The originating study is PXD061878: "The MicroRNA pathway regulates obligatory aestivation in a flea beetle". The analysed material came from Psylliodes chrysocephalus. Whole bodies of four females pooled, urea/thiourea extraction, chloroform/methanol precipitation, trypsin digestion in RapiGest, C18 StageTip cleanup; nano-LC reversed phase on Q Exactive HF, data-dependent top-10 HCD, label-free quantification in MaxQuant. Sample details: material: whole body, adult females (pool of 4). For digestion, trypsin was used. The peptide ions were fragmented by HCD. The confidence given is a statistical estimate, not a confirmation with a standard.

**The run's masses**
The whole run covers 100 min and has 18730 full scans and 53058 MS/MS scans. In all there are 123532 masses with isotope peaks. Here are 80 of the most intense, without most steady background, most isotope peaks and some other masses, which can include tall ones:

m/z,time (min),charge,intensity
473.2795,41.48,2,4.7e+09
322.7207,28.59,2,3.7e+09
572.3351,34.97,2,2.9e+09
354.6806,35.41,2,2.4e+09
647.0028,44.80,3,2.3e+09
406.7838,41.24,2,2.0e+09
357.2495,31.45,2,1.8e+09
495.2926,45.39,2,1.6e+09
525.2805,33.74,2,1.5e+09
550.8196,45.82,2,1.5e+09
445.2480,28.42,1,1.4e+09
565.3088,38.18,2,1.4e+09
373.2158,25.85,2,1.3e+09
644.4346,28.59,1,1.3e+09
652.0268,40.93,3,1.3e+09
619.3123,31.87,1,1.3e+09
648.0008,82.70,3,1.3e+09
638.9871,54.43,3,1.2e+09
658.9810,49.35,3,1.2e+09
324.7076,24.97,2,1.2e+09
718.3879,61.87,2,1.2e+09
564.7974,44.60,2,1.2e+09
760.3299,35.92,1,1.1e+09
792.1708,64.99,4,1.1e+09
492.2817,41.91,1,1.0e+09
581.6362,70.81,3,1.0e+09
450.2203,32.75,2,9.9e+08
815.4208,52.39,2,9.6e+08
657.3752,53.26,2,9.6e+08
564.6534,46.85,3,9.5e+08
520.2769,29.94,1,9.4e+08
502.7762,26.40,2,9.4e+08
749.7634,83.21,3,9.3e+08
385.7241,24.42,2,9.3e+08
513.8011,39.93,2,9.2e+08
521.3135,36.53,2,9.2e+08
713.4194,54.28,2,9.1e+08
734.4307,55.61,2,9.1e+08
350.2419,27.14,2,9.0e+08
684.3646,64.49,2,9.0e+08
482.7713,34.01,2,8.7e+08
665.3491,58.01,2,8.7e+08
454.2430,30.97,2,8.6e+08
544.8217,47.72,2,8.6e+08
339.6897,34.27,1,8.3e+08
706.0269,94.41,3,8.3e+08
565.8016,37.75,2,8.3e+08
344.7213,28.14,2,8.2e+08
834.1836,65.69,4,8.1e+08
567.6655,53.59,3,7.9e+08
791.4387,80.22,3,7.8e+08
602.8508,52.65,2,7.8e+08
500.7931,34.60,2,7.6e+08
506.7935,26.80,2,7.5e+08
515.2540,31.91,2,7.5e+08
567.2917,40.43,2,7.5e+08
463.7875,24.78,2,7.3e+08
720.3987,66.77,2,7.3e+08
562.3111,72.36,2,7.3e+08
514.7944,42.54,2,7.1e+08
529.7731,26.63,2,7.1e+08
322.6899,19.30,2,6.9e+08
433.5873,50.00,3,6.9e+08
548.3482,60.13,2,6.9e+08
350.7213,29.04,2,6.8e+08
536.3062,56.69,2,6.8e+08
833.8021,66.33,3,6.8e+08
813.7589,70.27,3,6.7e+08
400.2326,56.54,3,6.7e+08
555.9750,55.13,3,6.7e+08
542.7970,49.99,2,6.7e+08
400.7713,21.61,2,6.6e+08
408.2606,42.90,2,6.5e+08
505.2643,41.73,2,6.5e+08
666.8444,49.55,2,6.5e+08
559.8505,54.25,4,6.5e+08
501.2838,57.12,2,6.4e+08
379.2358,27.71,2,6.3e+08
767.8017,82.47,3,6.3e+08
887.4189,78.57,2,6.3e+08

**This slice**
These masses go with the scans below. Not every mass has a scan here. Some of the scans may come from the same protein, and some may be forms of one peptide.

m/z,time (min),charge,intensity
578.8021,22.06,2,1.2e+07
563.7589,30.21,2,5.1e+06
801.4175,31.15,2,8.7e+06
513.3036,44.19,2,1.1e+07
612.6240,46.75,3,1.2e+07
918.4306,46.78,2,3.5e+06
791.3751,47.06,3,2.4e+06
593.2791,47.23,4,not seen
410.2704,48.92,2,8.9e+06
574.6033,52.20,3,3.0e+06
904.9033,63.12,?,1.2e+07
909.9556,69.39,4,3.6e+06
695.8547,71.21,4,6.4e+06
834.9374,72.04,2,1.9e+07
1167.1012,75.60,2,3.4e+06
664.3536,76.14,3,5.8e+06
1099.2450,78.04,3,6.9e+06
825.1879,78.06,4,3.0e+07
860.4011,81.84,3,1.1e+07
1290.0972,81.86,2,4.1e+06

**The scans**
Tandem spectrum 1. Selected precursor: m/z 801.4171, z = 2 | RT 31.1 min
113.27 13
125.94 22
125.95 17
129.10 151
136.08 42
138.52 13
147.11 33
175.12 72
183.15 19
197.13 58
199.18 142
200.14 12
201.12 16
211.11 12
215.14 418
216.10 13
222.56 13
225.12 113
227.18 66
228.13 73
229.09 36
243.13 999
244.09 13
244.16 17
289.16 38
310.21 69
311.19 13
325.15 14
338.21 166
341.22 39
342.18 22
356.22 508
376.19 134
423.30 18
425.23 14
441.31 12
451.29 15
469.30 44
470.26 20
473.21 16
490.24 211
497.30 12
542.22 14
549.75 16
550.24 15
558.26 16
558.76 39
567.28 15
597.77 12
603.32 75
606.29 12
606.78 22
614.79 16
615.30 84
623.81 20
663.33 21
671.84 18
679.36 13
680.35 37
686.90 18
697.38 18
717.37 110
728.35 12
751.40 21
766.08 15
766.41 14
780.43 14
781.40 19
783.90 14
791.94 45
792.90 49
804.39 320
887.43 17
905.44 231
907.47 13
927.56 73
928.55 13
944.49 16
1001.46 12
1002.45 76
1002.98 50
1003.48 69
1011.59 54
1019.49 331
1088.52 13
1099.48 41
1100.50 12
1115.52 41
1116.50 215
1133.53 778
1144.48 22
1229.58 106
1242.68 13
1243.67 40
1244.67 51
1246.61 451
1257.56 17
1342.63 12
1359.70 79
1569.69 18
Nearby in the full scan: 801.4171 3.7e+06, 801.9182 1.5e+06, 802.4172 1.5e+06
Plausible peptides:
#1 ELIINNTSNLNSNR, 99%
Assignments:
| m/z | ion |
|---|---|
| 175.12 | y1 |
| 199.18 | internal LI-CO |
| 200.14 | internal IN-CO |
| 215.14 | a2 |
| 216.10 | internal NT |
| 225.12 | b2-H2O |
| 227.18 | internal LI |
| 228.13 | internal IN |
| 229.09 | internal NN |
| 243.13 | b2 |
| 289.16 | y2 |
| 338.21 | b3-H2O |
| 341.22 | internal IIN |
| 342.18 | internal INN |
| 356.22 | b3 |
| 376.19 | y3 |
| 441.31 | a4 |
| 451.29 | b4-H2O |
| 469.30 | b4 |
| 473.21 | y4-NH3 |
| 490.24 | y4 |
| 558.26 | y10-H2O^2+ |
| 558.76 | y10-NH3^2+ |
| 603.32 | y5 |
| 615.30 | y11-NH3^2+ |
| 623.81 | y11^2+ |
| 671.84 | y12-NH3^2+ |
| 680.35 | y12^2+ |
| 697.38 | b6 |
| 717.37 | y6 |
| 780.43 | b7-H2O |
| 781.40 | b7-NH3 |
| 792.90 | precursor-NH3^2+ |
| 804.39 | y7 |
| 887.43 | y8-H2O |
| 905.44 | y8 |
| 1002.45 | y9-NH3 |
| 1019.49 | y9 |
| 1115.52 | y10-H2O |
| 1116.50 | y10-NH3 |
| 1133.53 | y10 |
| 1229.58 | y11-NH3 |
| 1246.61 | y11 |
| 1359.70 | y12 |

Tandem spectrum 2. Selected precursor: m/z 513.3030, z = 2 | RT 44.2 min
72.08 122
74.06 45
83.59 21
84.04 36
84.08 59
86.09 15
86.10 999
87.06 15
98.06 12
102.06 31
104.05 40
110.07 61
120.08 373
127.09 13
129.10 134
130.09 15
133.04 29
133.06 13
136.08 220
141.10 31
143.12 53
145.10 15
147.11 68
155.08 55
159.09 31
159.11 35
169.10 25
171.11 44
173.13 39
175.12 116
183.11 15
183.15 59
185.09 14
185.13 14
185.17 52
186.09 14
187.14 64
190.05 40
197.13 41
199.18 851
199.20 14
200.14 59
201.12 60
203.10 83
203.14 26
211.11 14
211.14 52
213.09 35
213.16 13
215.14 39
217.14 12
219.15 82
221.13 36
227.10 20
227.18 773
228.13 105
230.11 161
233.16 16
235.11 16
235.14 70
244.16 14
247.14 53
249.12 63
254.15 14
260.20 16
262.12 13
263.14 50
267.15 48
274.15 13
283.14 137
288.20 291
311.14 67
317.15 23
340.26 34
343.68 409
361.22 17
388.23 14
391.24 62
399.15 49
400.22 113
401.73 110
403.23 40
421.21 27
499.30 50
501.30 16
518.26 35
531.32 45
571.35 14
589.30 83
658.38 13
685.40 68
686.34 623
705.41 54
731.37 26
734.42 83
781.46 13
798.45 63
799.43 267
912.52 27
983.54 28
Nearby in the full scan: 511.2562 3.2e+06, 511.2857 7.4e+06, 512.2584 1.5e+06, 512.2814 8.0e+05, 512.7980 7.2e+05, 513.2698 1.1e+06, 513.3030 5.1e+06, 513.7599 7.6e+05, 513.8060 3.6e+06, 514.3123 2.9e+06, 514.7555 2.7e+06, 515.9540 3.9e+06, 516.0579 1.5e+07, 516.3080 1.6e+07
Plausible peptides:
#1 LILPADDLR, 99%
Assignments:
| m/z | ion |
|---|---|
| 86.10 | imm(L/I) |
| 141.10 | internal PA-CO |
| 169.10 | internal PA |
| 175.12 | y1 |
| 183.15 | internal LP-CO |
| 199.18 | a2 |
| 211.14 | internal LP |
| 227.18 | b2 |
| 288.20 | y2 |
| 340.26 | b3 |
| 343.68 | y6^2+ |
| 399.15 | internal PADD |
| 400.22 | y7^2+ |
| 403.23 | y3 |
| 518.26 | y4 |
| 589.30 | y5 |
| 686.34 | y6 |
| 799.43 | y7 |
| 912.52 | y8 |

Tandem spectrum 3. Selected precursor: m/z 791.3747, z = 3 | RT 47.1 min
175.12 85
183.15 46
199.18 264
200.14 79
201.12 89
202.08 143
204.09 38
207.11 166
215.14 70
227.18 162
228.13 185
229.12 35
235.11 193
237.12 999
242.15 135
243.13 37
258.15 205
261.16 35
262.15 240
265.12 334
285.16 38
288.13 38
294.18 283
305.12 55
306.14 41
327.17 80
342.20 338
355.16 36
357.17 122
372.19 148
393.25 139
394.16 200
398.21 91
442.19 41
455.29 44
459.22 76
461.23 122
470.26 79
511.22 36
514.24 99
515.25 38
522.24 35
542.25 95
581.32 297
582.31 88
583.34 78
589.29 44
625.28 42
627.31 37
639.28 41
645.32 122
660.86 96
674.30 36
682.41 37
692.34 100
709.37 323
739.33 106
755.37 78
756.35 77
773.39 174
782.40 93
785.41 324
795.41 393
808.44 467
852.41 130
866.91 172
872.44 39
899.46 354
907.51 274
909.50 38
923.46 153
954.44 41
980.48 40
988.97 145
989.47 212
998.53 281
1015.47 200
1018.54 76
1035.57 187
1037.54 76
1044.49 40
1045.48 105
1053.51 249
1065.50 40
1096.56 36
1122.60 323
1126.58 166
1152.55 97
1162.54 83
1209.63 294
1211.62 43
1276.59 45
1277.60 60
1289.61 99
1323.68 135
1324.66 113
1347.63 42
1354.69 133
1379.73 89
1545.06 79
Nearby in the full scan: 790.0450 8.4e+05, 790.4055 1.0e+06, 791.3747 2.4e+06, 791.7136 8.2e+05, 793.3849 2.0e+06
Plausible peptides:
#1 TYEMLNSELHDELPALHDSR via the M+2 peak, 99%
Assignments:
| m/z | ion |
|---|---|
| 175.12 | y1 |
| 237.12 | a2 |
| 262.15 | y2 |
| 265.12 | b2 |
| 394.16 | b3 |
| 398.21 | y7^2+ |
| 514.24 | y4 |
| 627.31 | y5 |
| 645.32 | y11^2+ |
| 795.41 | y7 |
| 866.91 | y15^2+ |
| 923.46 | y16^2+ |
| 980.48 | y17-NH3^2+ |
| 988.97 | y17^2+ |
| 989.47 | y17^2+ M+1 |
| 1037.54 | y9 |
| 1044.49 | y18-H2O^2+ |
| 1053.51 | y18^2+ |
| 1152.55 | y10 |
| 1289.61 | y11 |

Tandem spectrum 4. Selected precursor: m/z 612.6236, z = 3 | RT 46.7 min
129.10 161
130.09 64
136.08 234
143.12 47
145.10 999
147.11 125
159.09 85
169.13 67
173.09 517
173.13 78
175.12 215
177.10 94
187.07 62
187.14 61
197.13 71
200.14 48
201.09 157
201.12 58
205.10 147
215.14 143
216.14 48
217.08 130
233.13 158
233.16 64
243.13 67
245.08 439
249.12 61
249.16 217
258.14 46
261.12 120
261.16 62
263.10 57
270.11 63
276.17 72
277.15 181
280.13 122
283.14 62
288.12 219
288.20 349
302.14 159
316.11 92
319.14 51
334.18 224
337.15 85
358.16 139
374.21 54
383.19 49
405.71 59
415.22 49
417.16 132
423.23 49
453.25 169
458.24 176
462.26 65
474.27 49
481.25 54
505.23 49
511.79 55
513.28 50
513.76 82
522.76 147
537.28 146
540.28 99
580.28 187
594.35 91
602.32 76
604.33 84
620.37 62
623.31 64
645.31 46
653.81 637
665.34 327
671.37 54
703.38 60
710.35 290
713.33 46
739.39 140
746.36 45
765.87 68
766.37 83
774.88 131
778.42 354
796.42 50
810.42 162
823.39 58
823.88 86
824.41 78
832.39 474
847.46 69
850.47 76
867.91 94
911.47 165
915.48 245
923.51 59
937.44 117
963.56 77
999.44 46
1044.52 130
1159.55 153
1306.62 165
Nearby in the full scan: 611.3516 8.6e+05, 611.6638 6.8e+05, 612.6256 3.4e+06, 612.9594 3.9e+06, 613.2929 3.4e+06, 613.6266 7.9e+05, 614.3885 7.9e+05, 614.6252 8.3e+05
Plausible peptides:
#1 TADEIFDEHLQNFTR, 99%
Assignments:
| m/z | ion |
|---|---|
| 145.10 | a2 |
| 173.09 | b2 |
| 175.12 | y1 |
| 187.07 | internal AD |
| 215.14 | internal EI-CO |
| 217.08 | internal DE-CO |
| 233.16 | internal IF-CO |
| 243.13 | internal EI |
| 245.08 | internal DE |
| 249.12 | internal FT |
| 261.16 | internal IF |
| 263.10 | internal FD |
| 270.11 | b3-H2O |
| 276.17 | y2 |
| 288.12 | b3 |
| 316.11 | internal ADE |
| 358.16 | internal DEI |
| 417.16 | b4 |
| 423.23 | y3 |
| 458.24 | y7^2+ |
| 505.23 | internal DEIF |
| 513.76 | y8-H2O^2+ |
| 522.76 | y8^2+ |
| 537.28 | y4 |
| 580.28 | y9^2+ |
| 653.81 | y10^2+ |
| 665.34 | y5 |
| 710.35 | y11^2+ |
| 765.87 | y12-H2O^2+ |
| 766.37 | y12-NH3^2+ |
| 774.88 | y12^2+ |
| 778.42 | y6 |
| 823.39 | y13-H2O^2+ |
| 823.88 | y13-NH3^2+ |
| 832.39 | y13^2+ |
| 867.91 | y14^2+ |
| 915.48 | y7 |
| 1044.52 | y8 |
| 1159.55 | y9 |
| 1306.62 | y10 |

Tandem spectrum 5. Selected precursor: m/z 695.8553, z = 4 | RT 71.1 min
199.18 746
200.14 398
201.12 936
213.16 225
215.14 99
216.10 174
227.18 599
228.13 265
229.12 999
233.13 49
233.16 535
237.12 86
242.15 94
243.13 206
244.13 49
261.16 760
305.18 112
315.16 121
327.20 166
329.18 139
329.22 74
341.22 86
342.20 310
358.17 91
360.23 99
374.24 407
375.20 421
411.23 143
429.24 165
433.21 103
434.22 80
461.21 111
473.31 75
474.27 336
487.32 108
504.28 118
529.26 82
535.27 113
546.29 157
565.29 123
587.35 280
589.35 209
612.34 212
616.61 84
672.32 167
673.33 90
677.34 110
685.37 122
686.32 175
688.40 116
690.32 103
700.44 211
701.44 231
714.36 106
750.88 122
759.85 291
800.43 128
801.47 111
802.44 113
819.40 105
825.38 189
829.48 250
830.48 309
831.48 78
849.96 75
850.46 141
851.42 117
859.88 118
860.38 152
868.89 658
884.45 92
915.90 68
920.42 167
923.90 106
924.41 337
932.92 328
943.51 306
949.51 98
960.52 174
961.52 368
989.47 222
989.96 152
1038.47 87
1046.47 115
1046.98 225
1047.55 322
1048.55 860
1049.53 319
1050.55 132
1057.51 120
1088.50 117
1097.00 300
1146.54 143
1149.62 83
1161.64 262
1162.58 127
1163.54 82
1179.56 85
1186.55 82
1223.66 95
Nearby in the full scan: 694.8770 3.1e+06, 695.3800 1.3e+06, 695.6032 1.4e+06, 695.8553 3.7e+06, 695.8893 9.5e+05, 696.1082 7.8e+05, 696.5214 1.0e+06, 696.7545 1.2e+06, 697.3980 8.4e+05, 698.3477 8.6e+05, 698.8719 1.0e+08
Plausible peptides:
#1 ILFLVTNLQSMFNAEHTFHTESAK via the M+2 peak, 99%
Assignments:
| m/z | ion |
|---|---|
| 199.18 | a2 |
| 200.14 | y2-H2O |
| 201.12 | y2-NH3 |
| 227.18 | b2 |
| 305.18 | y3 |
| 315.16 | internal VTN |
| 329.18 | internal TNL |
| 360.23 | internal FLV |
| 374.24 | b3 |
| 434.22 | y4 |
| 473.31 | internal LFLV |
| 487.32 | b4 |
| 529.26 | y9^2+ |
| 535.27 | y5 |
| 672.32 | y6 |
| 686.32 | y12^2+ |
| 759.85 | y13^2+ |
| 819.40 | y7 |
| 825.38 | y14^2+ |
| 851.42 | y22^3+ |
| 859.88 | y15-H2O^2+ |
| 860.38 | y15-NH3^2+ |
| 868.89 | y15^2+ |
| 923.90 | y16-H2O^2+ |
| 924.41 | y16-NH3^2+ |
| 932.92 | y16^2+ |
| 989.47 | y17^2+ |
| 1046.47 | y18^2+ |
| 1046.98 | y18^2+ M+1 |
| 1057.51 | y9 |
| 1088.50 | y19-NH3^2+ |
| 1097.00 | y19^2+ |
| 1146.54 | y20^2+ |
| 1186.55 | y10 |

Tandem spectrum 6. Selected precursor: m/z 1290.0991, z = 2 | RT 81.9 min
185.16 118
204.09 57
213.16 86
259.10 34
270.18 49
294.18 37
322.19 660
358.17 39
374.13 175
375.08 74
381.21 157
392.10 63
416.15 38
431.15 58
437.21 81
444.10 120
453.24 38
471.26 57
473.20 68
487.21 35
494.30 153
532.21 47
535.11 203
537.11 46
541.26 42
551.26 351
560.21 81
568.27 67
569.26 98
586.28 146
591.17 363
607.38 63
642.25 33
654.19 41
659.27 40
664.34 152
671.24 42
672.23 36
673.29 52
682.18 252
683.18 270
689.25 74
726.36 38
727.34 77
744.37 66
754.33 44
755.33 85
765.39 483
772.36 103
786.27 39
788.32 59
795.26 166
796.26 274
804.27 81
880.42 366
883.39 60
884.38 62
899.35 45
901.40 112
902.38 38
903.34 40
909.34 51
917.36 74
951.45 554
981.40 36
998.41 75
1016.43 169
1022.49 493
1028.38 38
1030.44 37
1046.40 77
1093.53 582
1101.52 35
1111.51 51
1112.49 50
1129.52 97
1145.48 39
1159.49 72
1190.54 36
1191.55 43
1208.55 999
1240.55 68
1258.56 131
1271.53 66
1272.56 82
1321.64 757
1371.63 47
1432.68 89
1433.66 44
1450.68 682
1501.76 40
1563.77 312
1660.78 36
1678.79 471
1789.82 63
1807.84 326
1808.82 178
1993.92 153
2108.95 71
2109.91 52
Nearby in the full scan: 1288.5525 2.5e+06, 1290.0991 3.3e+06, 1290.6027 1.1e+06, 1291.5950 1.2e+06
Plausible peptides:
#1 LVGSNDWEDLEIDAAADTINDFR, 99%
Assignments:
| m/z | ion |
|---|---|
| 185.16 | a2 |
| 213.16 | b2 |
| 259.10 | internal GSN |
| 270.18 | b3 |
| 322.19 | y2 |
| 374.13 | internal GSND |
| 416.15 | internal NDW |
| 431.15 | internal DWE |
| 437.21 | y3 |
| 453.24 | b5-H2O |
| 471.26 | b5 |
| 551.26 | y4 |
| 568.27 | b6-H2O |
| 569.26 | b6-NH3 |
| 586.28 | b6 |
| 664.34 | y5 |
| 744.37 | a7 |
| 765.39 | y6 |
| 772.36 | b7 |
| 880.42 | y7 |
| 883.39 | b8-H2O |
| 884.38 | b8-NH3 |
| 901.40 | b8 |
| 951.45 | y8 |
| 998.41 | b9-H2O |
| 1016.43 | b9 |
| 1022.49 | y9 |
| 1093.53 | y10 |
| 1101.52 | a10 |
| 1111.51 | b10-H2O |
| 1112.49 | b10-NH3 |
| 1129.52 | b10 |
| 1190.54 | y11-H2O |
| 1191.55 | y11-H2O M+1 |
| 1208.55 | y11 |
| 1240.55 | b11-H2O |
| 1258.56 | b11 |
| 1321.64 | y12 |
| 1371.63 | b12 |
| 1432.68 | y13-H2O |
| 1433.66 | y13-NH3 |
| 1450.68 | y13 |
| 1563.77 | y14 |
| 1660.78 | y15-H2O |
| 1678.79 | y15 |
| 1789.82 | y16-H2O |
| 1807.84 | y16 |
| 1993.92 | y17 |
| 2108.95 | y18 |

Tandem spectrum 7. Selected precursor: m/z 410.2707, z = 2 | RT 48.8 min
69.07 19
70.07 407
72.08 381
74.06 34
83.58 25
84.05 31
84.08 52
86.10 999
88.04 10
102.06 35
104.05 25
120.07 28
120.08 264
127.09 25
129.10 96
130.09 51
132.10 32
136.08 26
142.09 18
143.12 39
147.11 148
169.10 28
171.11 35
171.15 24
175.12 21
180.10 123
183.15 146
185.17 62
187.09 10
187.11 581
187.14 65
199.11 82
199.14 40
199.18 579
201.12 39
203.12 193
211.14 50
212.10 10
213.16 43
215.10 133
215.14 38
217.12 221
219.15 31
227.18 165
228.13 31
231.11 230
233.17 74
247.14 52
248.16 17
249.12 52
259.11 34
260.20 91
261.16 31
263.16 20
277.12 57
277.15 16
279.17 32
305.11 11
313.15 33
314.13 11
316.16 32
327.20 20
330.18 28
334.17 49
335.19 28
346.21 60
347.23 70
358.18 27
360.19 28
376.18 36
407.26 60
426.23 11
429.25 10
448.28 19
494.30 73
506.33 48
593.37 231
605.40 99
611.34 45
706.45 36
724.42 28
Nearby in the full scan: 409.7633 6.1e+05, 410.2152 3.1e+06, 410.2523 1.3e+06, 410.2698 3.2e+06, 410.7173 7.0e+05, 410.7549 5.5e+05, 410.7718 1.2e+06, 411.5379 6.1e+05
Plausible peptides:
#1 IIVFSLK, 90%
Assignments:
| m/z | ion |
|---|---|
| 72.08 | imm(V) |
| 84.08 | imm(K-NH3) |
| 86.10 | imm(L/I) |
| 120.08 | imm(F) |
| 129.10 | y1-H2O |
| 130.09 | y1-NH3 |
| 147.11 | y1 |
| 185.17 | internal IV-CO |
| 199.18 | a2 |
| 201.12 | internal SL |
| 213.16 | internal IV |
| 219.15 | internal VF-CO |
| 227.18 | b2 |
| 247.14 | internal VF |
| 260.20 | y2 |
| 316.16 | internal VFS-H2O |
| 334.17 | internal VFS |
| 347.23 | y3 |
| 494.30 | y4 |
| 593.37 | y5 |
| 706.45 | y6 |

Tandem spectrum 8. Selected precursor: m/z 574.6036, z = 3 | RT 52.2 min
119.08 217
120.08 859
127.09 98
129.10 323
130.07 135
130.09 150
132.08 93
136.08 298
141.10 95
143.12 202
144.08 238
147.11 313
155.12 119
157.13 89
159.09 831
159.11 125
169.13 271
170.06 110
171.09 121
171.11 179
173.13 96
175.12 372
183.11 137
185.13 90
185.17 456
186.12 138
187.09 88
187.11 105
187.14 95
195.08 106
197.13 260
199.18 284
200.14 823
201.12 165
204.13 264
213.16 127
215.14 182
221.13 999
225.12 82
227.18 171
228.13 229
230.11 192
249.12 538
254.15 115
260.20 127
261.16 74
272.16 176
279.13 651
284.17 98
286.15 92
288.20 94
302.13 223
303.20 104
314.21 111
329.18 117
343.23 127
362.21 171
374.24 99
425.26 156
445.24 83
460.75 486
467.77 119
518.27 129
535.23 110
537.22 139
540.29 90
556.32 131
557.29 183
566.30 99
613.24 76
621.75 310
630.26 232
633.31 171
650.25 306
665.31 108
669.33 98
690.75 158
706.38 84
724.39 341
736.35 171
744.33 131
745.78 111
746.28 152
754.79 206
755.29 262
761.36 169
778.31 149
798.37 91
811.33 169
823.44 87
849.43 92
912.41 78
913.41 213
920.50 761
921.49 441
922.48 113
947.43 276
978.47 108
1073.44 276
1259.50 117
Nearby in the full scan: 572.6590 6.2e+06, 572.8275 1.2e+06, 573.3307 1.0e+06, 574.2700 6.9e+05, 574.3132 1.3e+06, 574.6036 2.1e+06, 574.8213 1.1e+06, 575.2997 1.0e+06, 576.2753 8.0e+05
Plausible peptides:
#1 TQSVDMLWQDFSHK, 90%
Assignments:
| m/z | ion |
|---|---|
| 120.08 | imm(F) |
| 129.10 | y1-H2O |
| 130.09 | y1-NH3 |
| 147.11 | y1 |
| 159.09 | imm(W) |
| 230.11 | b2 |
| 284.17 | y2 |
| 518.27 | y4 |
| 633.31 | y5 |
| 744.33 | y6-NH3 |
| 761.36 | y6 |
| 947.43 | y7 |

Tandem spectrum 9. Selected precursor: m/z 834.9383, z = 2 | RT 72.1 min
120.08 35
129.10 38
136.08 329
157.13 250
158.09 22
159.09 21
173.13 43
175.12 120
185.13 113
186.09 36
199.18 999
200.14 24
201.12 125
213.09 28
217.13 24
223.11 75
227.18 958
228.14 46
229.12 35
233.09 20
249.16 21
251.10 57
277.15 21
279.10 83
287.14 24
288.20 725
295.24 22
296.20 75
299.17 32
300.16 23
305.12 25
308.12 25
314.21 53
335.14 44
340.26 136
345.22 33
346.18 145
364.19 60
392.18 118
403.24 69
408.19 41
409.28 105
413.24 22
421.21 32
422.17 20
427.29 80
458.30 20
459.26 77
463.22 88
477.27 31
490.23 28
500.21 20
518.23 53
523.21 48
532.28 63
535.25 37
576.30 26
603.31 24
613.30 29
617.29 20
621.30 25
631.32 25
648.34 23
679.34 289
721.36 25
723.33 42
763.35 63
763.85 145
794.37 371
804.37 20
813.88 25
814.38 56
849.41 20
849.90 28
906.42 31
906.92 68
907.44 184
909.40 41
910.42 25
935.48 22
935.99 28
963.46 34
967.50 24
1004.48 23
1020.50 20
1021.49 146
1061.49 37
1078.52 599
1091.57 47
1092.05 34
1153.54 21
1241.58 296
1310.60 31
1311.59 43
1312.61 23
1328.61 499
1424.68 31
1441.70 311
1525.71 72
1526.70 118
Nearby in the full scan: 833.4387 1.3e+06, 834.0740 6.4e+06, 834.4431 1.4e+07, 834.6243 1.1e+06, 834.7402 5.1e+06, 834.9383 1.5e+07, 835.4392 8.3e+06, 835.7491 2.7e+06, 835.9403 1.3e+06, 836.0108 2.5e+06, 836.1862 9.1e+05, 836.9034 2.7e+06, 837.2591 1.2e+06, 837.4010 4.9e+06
Plausible peptides:
#1 LILSYGNIDFEDIR via the M+1 peak, 99%
Assignments:
| m/z | ion |
|---|---|
| 120.08 | imm(F) |
| 136.08 | imm(Y) |
| 158.09 | y1-NH3 |
| 173.13 | internal LS-CO |
| 175.12 | y1 |
| 199.18 | a2 |
| 200.14 | internal NI-CO |
| 201.12 | internal LS |
| 223.11 | internal SY-CO |
| 227.18 | b2 |
| 228.14 | internal NI |
| 229.12 | internal ID |
| 233.09 | internal SY-H2O |
| 251.10 | internal SY |
| 288.20 | y2 |
| 296.20 | internal ILS-H2O |
| 308.12 | internal SYG |
| 314.21 | internal ILS |
| 335.14 | internal YGN |
| 340.26 | b3 |
| 346.18 | internal LSY-H2O |
| 364.19 | internal LSY |
| 409.28 | b4-H2O |
| 421.21 | internal LSYG |
| 422.17 | internal SYGN |
| 427.29 | b4 |
| 477.27 | internal ILSY |
| 490.23 | internal NIDF |
| 532.28 | y4 |
| 621.30 | y10^2+ |
| 679.34 | y5 |
| 721.36 | y12^2+ |
| 794.37 | y6 |
| 1004.48 | y8-NH3 |
| 1021.49 | y8 |
| 1061.49 | y9-NH3 |
| 1078.52 | y9 |
| 1241.58 | y10 |
| 1310.60 | y11-H2O |
| 1311.59 | y11-NH3 |
| 1328.61 | y11 |
| 1424.68 | y12-NH3 |
| 1441.70 | y12 |

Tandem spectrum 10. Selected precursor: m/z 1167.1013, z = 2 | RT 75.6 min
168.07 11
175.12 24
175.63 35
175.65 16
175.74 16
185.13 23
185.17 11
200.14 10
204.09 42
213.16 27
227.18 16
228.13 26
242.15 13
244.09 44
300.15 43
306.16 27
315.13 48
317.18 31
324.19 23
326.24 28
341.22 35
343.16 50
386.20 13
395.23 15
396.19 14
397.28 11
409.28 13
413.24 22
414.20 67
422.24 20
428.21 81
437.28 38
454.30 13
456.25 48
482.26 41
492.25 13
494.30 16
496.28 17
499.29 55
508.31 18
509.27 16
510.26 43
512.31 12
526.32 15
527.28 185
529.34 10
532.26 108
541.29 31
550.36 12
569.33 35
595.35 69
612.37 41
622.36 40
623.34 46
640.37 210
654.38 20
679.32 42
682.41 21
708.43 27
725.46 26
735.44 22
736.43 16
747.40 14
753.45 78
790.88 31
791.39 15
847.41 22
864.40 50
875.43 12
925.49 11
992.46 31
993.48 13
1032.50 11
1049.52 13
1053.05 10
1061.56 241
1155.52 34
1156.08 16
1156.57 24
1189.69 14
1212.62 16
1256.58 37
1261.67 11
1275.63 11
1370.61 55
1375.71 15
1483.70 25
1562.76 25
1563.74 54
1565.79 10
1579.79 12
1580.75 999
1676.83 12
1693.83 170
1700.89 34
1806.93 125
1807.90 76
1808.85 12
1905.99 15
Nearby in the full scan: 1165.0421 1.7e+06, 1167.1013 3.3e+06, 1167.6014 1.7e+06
Plausible peptides:
#1 LADQVLLPLNTYQGQFPEMR, 99%
Assignments:
| m/z | ion |
|---|---|
| 175.12 | y1 |
| 185.13 | b2 |
| 185.17 | internal VL-CO |
| 200.14 | internal QV-CO |
| 213.16 | internal VL |
| 227.18 | internal LL |
| 228.13 | internal QV |
| 244.09 | internal DQ |
| 300.15 | b3 |
| 306.16 | y2 |
| 315.13 | internal ADQ |
| 326.24 | internal VLL |
| 341.22 | internal QVL |
| 343.16 | internal DQV |
| 414.20 | internal ADQV |
| 428.21 | b4 |
| 454.30 | internal QVLL |
| 456.25 | internal DQVL |
| 492.25 | internal LNTY |
| 499.29 | a5 |
| 509.27 | b5-H2O |
| 510.26 | b5-NH3 |
| 527.28 | b5 |
| 532.26 | y4 |
| 612.37 | a6 |
| 622.36 | b6-H2O |
| 623.34 | b6-NH3 |
| 640.37 | b6 |
| 679.32 | y5 |
| 725.46 | a7 |
| 735.44 | b7-H2O |
| 736.43 | b7-NH3 |
| 753.45 | b7 |
| 790.88 | y13^2+ |
| 847.41 | y14^2+ |
| 864.40 | y7 |
| 992.46 | y8 |
| 1155.52 | y9 |
| 1256.58 | y10 |
| 1370.61 | y11 |
| 1483.70 | y12 |
| 1580.75 | y13 |
| 1693.83 | y14 |
| 1806.93 | y15 |
| 1905.99 | y16 |

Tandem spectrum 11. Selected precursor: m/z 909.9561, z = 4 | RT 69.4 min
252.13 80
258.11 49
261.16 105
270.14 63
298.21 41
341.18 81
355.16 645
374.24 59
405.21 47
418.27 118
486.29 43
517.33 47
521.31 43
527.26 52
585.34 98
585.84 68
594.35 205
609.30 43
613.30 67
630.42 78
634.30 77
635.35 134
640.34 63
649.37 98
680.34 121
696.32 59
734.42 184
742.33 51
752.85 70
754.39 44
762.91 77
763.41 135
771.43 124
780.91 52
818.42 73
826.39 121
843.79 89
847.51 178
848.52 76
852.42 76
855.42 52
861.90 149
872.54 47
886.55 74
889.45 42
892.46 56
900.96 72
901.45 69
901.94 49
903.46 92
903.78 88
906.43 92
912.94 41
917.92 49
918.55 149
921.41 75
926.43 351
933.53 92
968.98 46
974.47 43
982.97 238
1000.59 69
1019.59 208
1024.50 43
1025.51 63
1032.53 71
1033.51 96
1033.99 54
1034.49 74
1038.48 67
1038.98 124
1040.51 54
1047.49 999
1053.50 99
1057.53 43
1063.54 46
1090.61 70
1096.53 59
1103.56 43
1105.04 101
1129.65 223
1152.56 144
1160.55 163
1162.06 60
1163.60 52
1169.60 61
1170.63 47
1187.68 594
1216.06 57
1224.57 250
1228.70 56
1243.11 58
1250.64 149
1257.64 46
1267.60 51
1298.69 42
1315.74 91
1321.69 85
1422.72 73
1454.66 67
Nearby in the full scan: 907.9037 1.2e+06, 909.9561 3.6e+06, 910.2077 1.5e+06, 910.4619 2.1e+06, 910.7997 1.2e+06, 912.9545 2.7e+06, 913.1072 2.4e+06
Plausible peptides:
#1 KPNVSNPDNQC(cam)HLFAELEPEQPATAIVNFLNK via the M+2 peak, 99%
Assignments:
| m/z | ion |
|---|---|
| 252.13 | internal PAT-H2O |
| 258.11 | internal EQ |
| 261.16 | y2 |
| 270.14 | internal PAT |
| 341.18 | internal PATA |
| 355.16 | internal PEQ |
| 374.24 | y3 |
| 521.31 | y4 |
| 585.34 | y11-H2O^2+ |
| 585.84 | y11-NH3^2+ |
| 594.35 | y11^2+ |
| 609.30 | internal PNVSNP |
| 635.35 | y5 |
| 640.34 | b6 |
| 649.37 | y12-H2O^2+ |
| 696.32 | b12^2+ |
| 734.42 | y6 |
| 752.85 | b13^2+ |
| 762.91 | y14-NH3^2+ |
| 763.41 | y14-NH3^2+ M+1 |
| 771.43 | y14^2+ |
| 826.39 | b14^2+ |
| 847.51 | y7 |
| 852.42 | b8 |
| 861.90 | b15^2+ |
| 906.43 | b24^3+ |
| 917.92 | b16-NH3^2+ |
| 918.55 | y8 |
| 926.43 | b16^2+ |
| 982.97 | b17^2+ |
| 1019.59 | y9 |
| 1038.48 | b18-H2O^2+ |
| 1038.98 | b18-NH3^2+ |
| 1047.49 | b18^2+ |
| 1160.55 | b20^2+ |
| 1187.68 | y11 |
| 1216.06 | b21-NH3^2+ |
| 1224.57 | b21^2+ |
| 1315.74 | y12 |

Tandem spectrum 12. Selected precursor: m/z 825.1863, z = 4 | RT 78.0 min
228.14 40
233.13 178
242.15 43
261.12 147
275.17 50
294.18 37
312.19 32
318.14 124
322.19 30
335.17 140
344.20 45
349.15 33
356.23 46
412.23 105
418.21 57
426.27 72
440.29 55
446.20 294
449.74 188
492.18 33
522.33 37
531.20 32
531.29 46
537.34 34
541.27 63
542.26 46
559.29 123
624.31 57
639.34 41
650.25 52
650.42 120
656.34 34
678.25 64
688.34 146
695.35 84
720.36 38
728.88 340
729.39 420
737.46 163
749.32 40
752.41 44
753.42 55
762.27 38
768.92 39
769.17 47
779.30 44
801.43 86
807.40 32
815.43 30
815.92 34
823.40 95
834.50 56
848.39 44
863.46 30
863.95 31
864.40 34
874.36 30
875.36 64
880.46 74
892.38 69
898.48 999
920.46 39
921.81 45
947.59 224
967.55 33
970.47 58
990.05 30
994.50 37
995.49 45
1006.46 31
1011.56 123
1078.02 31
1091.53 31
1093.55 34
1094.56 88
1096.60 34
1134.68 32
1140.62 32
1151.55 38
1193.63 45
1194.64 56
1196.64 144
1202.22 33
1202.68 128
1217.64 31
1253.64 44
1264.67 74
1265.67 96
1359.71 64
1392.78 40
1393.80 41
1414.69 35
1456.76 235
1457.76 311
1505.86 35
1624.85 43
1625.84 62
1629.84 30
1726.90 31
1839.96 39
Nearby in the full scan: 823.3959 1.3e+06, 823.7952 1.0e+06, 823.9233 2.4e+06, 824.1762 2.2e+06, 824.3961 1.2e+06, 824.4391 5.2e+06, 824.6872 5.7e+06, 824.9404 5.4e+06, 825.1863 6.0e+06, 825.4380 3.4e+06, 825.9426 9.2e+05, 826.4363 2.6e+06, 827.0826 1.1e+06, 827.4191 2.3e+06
Plausible peptides:
#1 ITFDDNWPSIKPTLPIPYGQLPIFEHAGK via the M+3 peak, 90%
Assignments:
| m/z | ion |
|---|---|
| 275.17 | y3 |
| 294.18 | internal PTL-H2O |
| 312.19 | internal PTL |
| 318.14 | internal PYG |
| 344.20 | b3-H2O |
| 349.15 | internal YGQ |
| 412.23 | y4 |
| 426.27 | internal PSIK |
| 440.29 | internal IKPT |
| 446.20 | internal PYGQ |
| 449.74 | y8^2+ |
| 492.18 | internal FDDN |
| 522.33 | internal PTLPI |
| 541.27 | y5 |
| 559.29 | internal PYGQL |
| 656.34 | internal PIPYGQ |
| 688.34 | y6 |
| 695.35 | internal PIFEHA |
| 720.36 | y13-NH3^2+ |
| 728.88 | y13^2+ |
| 729.39 | y13^2+ M+1 |
| 801.43 | y7 |
| 875.36 | b7-NH3 |
| 880.46 | y8-H2O |
| 892.38 | b7 |
| 898.48 | y8 |
| 1011.56 | y9 |
| 1196.64 | y11 |
| 1359.71 | y12 |
| 1414.69 | b12 |
| 1456.76 | y13 |
| 1457.76 | y13 M+1 |

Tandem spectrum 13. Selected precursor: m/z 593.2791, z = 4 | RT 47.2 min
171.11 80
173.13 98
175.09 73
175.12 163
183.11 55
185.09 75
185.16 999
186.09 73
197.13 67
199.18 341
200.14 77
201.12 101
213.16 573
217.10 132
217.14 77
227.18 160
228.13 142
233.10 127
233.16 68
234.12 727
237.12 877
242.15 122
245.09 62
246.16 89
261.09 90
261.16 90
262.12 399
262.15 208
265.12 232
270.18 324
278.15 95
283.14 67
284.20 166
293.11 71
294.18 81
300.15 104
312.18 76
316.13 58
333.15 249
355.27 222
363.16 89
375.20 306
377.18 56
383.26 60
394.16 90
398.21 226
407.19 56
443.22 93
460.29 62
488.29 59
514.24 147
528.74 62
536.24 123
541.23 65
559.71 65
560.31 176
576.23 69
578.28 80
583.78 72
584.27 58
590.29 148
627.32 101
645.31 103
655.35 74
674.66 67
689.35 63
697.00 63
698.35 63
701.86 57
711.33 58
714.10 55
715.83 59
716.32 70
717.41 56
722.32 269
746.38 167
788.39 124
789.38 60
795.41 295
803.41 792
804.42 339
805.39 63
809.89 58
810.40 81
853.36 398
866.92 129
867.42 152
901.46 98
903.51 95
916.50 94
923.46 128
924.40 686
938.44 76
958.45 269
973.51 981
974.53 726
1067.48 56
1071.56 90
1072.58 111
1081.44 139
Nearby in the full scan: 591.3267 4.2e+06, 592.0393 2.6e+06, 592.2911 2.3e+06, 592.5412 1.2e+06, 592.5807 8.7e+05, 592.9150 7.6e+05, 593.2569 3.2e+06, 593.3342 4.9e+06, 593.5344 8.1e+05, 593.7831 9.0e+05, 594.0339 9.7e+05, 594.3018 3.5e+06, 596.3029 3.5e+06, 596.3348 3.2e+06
Plausible peptides:
#1 TYEMLNSELHDELPALHDSR, 99%
Assignments:
| m/z | ion |
|---|---|
| 175.12 | y1 |
| 237.12 | a2 |
| 262.15 | y2 |
| 265.12 | b2 |
| 377.18 | y3 |
| 394.16 | b3 |
| 398.21 | y7^2+ |
| 514.24 | y4 |
| 578.28 | y15^3+ |
| 627.32 | y5 |
| 645.31 | y11^2+ |
| 698.35 | y6 |
| 701.86 | y12^2+ |
| 795.41 | y7 |
| 809.89 | y14^2+ |
| 810.40 | y14^2+ M+1 |
| 866.92 | y15^2+ |
| 867.42 | y15^2+ M+1 |
| 923.46 | y16^2+ |
Probably co-isolated: LVGIGWGENIK (2+, m/z 593.34): b2 213.16, b3 270.18, b4 383.26, y5 560.31, y6 746.38, y7 803.41, y9 973.51, y10 1072.58

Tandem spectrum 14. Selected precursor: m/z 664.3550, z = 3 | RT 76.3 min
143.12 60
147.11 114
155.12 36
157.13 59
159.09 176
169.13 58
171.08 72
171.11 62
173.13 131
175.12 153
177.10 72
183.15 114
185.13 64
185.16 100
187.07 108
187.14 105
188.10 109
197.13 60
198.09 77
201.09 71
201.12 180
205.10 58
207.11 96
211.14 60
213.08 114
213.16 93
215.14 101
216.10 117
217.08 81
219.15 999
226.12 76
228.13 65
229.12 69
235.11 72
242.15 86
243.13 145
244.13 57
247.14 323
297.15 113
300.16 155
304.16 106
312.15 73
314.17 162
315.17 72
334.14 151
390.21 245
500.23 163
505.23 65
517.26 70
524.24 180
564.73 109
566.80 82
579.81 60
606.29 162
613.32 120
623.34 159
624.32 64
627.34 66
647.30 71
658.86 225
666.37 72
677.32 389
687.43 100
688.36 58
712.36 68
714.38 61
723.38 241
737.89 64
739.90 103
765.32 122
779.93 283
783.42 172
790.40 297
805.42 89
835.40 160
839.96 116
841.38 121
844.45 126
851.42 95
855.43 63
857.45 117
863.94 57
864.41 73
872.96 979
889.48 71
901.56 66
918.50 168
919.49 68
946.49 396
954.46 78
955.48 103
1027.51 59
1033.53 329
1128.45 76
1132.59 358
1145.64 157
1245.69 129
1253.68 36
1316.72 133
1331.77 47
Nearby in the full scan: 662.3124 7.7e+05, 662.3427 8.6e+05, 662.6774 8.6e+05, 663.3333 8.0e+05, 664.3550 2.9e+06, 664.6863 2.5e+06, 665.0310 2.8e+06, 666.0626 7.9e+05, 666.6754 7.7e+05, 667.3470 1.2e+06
Plausible peptides:
#1 VFGELEAIVDKLATDSQR, 99%
Assignments:
| m/z | ion |
|---|---|
| 157.13 | internal AI-CO |
| 175.12 | y1 |
| 177.10 | internal FG-CO |
| 185.13 | internal AI |
| 185.16 | internal IV-CO |
| 187.07 | internal GE |
| 188.10 | internal SQ-CO |
| 198.09 | internal SQ-H2O |
| 201.09 | internal EA |
| 205.10 | internal FG |
| 213.16 | internal IV |
| 215.14 | internal EL-CO |
| 216.10 | internal SQ |
| 217.08 | internal TD |
| 219.15 | a2 |
| 243.13 | internal EL |
| 244.13 | internal DK |
| 247.14 | b2 |
| 300.16 | internal GEL |
| 304.16 | b3 |
| 314.17 | internal LEA |
| 334.14 | internal FGE |
| 390.21 | y3 |
| 505.23 | y4 |
| 517.26 | y9^2+ |
| 566.80 | y10^2+ |
| 606.29 | y5 |
| 623.34 | y11^2+ |
| 658.86 | y12^2+ |
| 677.32 | y6 |
| 714.38 | y13-H2O^2+ |
| 723.38 | y13^2+ |
| 779.93 | y14^2+ |
| 790.40 | y7 |
| 844.45 | y15^2+ |
| 863.94 | y16-H2O^2+ |
| 872.96 | y16^2+ |
| 918.50 | y8 |
| 946.49 | y17^2+ |
| 1033.53 | y9 |
| 1132.59 | y10 |
| 1245.69 | y11 |
| 1316.72 | y12 |

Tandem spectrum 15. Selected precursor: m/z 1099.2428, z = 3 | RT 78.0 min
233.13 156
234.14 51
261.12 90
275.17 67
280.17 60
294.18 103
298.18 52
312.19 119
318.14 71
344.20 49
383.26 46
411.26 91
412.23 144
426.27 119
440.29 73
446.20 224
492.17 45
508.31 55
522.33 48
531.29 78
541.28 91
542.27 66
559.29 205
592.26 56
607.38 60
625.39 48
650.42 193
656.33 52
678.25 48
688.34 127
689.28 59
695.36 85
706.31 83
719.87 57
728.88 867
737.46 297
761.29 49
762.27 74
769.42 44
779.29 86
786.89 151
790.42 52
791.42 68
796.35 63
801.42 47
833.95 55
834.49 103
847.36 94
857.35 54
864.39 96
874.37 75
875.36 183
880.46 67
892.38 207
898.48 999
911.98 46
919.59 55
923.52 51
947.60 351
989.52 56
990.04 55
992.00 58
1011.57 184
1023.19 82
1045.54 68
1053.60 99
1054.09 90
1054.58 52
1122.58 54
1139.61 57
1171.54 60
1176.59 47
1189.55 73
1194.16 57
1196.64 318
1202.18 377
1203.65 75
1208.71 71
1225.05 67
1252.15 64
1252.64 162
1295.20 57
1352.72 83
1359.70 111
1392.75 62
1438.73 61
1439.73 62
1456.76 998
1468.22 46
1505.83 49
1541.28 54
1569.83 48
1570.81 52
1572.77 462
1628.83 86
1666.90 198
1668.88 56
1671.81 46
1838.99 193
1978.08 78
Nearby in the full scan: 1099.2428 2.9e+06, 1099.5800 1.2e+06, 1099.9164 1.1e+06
Plausible peptides:
#1 ITFDDNWPSIKPTLPIPYGQLPIFEHAGK via the M+1 peak, 99%
Assignments:
| m/z | ion |
|---|---|
| 233.13 | internal PY-CO |
| 261.12 | internal PY |
| 275.17 | y3 |
| 280.17 | internal PSI-H2O |
| 294.18 | internal PTL-H2O |
| 298.18 | internal PSI |
| 312.19 | internal PTL |
| 318.14 | internal PYG |
| 344.20 | b3-H2O |
| 412.23 | y4 |
| 426.27 | internal PSIK |
| 440.29 | internal IKPT |
| 446.20 | internal PYGQ |
| 492.17 | internal FDDN |
| 522.33 | internal PTLPI |
| 541.28 | y5 |
| 559.29 | internal PYGQL |
| 592.26 | b5 |
| 688.34 | y6 |
| 689.28 | b6-NH3 |
| 695.36 | internal PIFEHA |
| 706.31 | b6 |
| 719.87 | y13-H2O^2+ |
| 728.88 | y13^2+ |
| 801.42 | y7 |
| 833.95 | y15^2+ |
| 864.39 | a7 |
| 874.37 | b7-H2O |
| 875.36 | b7-NH3 |
| 880.46 | y8-H2O |
| 892.38 | b7 |
| 898.48 | y8 |
| 1011.57 | y9 |
| 1053.60 | y19^2+ |
| 1122.58 | y10-NH3 |
| 1139.61 | y10 |
| 1171.54 | b10-H2O |
| 1189.55 | b10 |
| 1196.64 | y11 |
| 1202.18 | y22^2+ |
| 1295.20 | y23^2+ |
| 1359.70 | y12 |
| 1438.73 | y13-H2O |
| 1439.73 | y13-NH3 |
| 1456.76 | y13 |
| 1569.83 | y14 |
| 1628.83 | b14 |
| 1666.90 | y15 |
| 1838.99 | b16 |
| 1978.08 | y18 |

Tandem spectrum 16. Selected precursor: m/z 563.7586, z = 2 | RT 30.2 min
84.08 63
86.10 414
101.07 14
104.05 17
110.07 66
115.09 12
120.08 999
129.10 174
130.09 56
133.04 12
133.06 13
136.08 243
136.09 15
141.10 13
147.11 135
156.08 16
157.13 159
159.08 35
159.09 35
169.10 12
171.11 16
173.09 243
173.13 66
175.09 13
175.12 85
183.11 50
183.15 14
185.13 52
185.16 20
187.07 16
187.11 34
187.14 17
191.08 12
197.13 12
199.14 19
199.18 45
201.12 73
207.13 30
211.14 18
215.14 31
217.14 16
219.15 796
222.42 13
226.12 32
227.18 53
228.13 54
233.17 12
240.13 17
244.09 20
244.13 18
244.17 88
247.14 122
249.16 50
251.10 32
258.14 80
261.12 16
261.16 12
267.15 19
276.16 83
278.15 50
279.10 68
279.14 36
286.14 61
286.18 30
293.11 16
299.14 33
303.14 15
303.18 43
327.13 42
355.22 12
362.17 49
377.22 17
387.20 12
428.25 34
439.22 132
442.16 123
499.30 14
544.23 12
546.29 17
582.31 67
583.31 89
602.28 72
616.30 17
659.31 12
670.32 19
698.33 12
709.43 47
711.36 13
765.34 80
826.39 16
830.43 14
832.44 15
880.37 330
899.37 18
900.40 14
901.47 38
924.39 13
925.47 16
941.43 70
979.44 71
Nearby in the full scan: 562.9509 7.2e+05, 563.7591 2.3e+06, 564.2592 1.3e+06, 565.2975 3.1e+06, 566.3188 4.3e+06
Plausible peptides:
#1 FVDYYYEK, 99%
Assignments:
| m/z | ion |
|---|---|
| 84.08 | imm(K-NH3) |
| 120.08 | imm(F) |
| 129.10 | y1-H2O |
| 130.09 | y1-NH3 |
| 136.08 | imm(Y) |
| 147.11 | y1 |
| 219.15 | a2 |
| 247.14 | b2 |
| 251.10 | internal DY-CO |
| 258.14 | y2-H2O |
| 276.16 | y2 |
| 279.10 | internal DY |
| 293.11 | internal YE |
| 299.14 | internal YY-CO |
| 327.13 | internal YY |
| 362.17 | b3 |
| 439.22 | y3 |
| 442.16 | internal DYY |
| 602.28 | y4 |
| 765.34 | y5 |
| 880.37 | y6 |
| 979.44 | y7 |

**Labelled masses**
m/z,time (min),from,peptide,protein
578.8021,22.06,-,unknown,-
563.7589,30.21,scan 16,FVDYYYEK,glutathione transferase (A0A9P0G7A7)
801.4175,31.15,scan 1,ELIINNTSNLNSNR,Endophilin-A (A0A9P0GBG8)
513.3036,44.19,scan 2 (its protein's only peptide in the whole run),LILPADDLR,Tensin (A0A9P0CUZ5) (rests on one peptide)
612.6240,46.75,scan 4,TADEIFDEHLQNFTR,Endophilin-A (A0A9P0GBG8)
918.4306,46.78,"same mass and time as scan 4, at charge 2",TADEIFDEHLQNFTR,Endophilin-A (A0A9P0GBG8)
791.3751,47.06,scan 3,TYEMLNSELHDELPALHDSR via the M+2 peak,Endophilin-A (A0A9P0GBG8)
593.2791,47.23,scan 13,TYEMLNSELHDELPALHDSR,Endophilin-A (A0A9P0GBG8)
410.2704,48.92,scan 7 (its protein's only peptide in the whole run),IIVFSLK,Uncharacterized protein (A0A9P0CHN0) (rests on one peptide)
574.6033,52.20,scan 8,TQSVDMLWQDFSHK,Endophilin-A (A0A9P0GBG8)
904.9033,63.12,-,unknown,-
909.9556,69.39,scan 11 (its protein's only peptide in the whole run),KPNVSNPDNQC(cam)HLFAELEPEQPATAIVNFLNK via the M+2 peak,Tensin (A0A9P0CUZ5) (rests on one peptide)
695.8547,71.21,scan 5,ILFLVTNLQSMFNAEHTFHTESAK via the M+2 peak,Endophilin-A (A0A9P0GBG8)
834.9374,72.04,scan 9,LILSYGNIDFEDIR via the M+1 peak,glutathione transferase (A0A9P0G7A7)
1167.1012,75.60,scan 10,LADQVLLPLNTYQGQFPEMR,Endophilin-A (A0A9P0GBG8)
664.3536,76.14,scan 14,VFGELEAIVDKLATDSQR,Endophilin-A (A0A9P0GBG8)
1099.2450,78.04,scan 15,ITFDDNWPSIKPTLPIPYGQLPIFEHAGK via the M+1 peak,glutathione transferase (A0A9P0G7A7)
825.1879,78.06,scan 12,ITFDDNWPSIKPTLPIPYGQLPIFEHAGK via the M+3 peak,glutathione transferase (A0A9P0G7A7)
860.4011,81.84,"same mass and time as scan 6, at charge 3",LVGSNDWEDLEIDAAADTINDFR,glutathione transferase (A0A9P0G7A7)
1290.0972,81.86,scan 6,LVGSNDWEDLEIDAAADTINDFR,glutathione transferase (A0A9P0G7A7)

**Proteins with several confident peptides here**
- Scans 1, 3, 4, 5, 8, 10, 13 and 14: 7 peptides of Endophilin-A (PSYICH_LOCUS9731, A0A9P0GBG8). These scans cover residues 34-48, 99-132, 180-241 and 265-278 of its 470 residues.
- Scans 2 and 11: 2 peptides of Tensin (PSYICH_LOCUS6103, A0A9P0CUZ5). These scans cover residues 1320-1328 and 1449-1480 of its 1492 residues.
- Scans 6, 9, 12, 15 and 16: 4 peptides of glutathione transferase (PSYICH_LOCUS2008, A0A9P0G7A7). These scans cover residues 21-63, 81-103 and 106-113 of its 207 residues.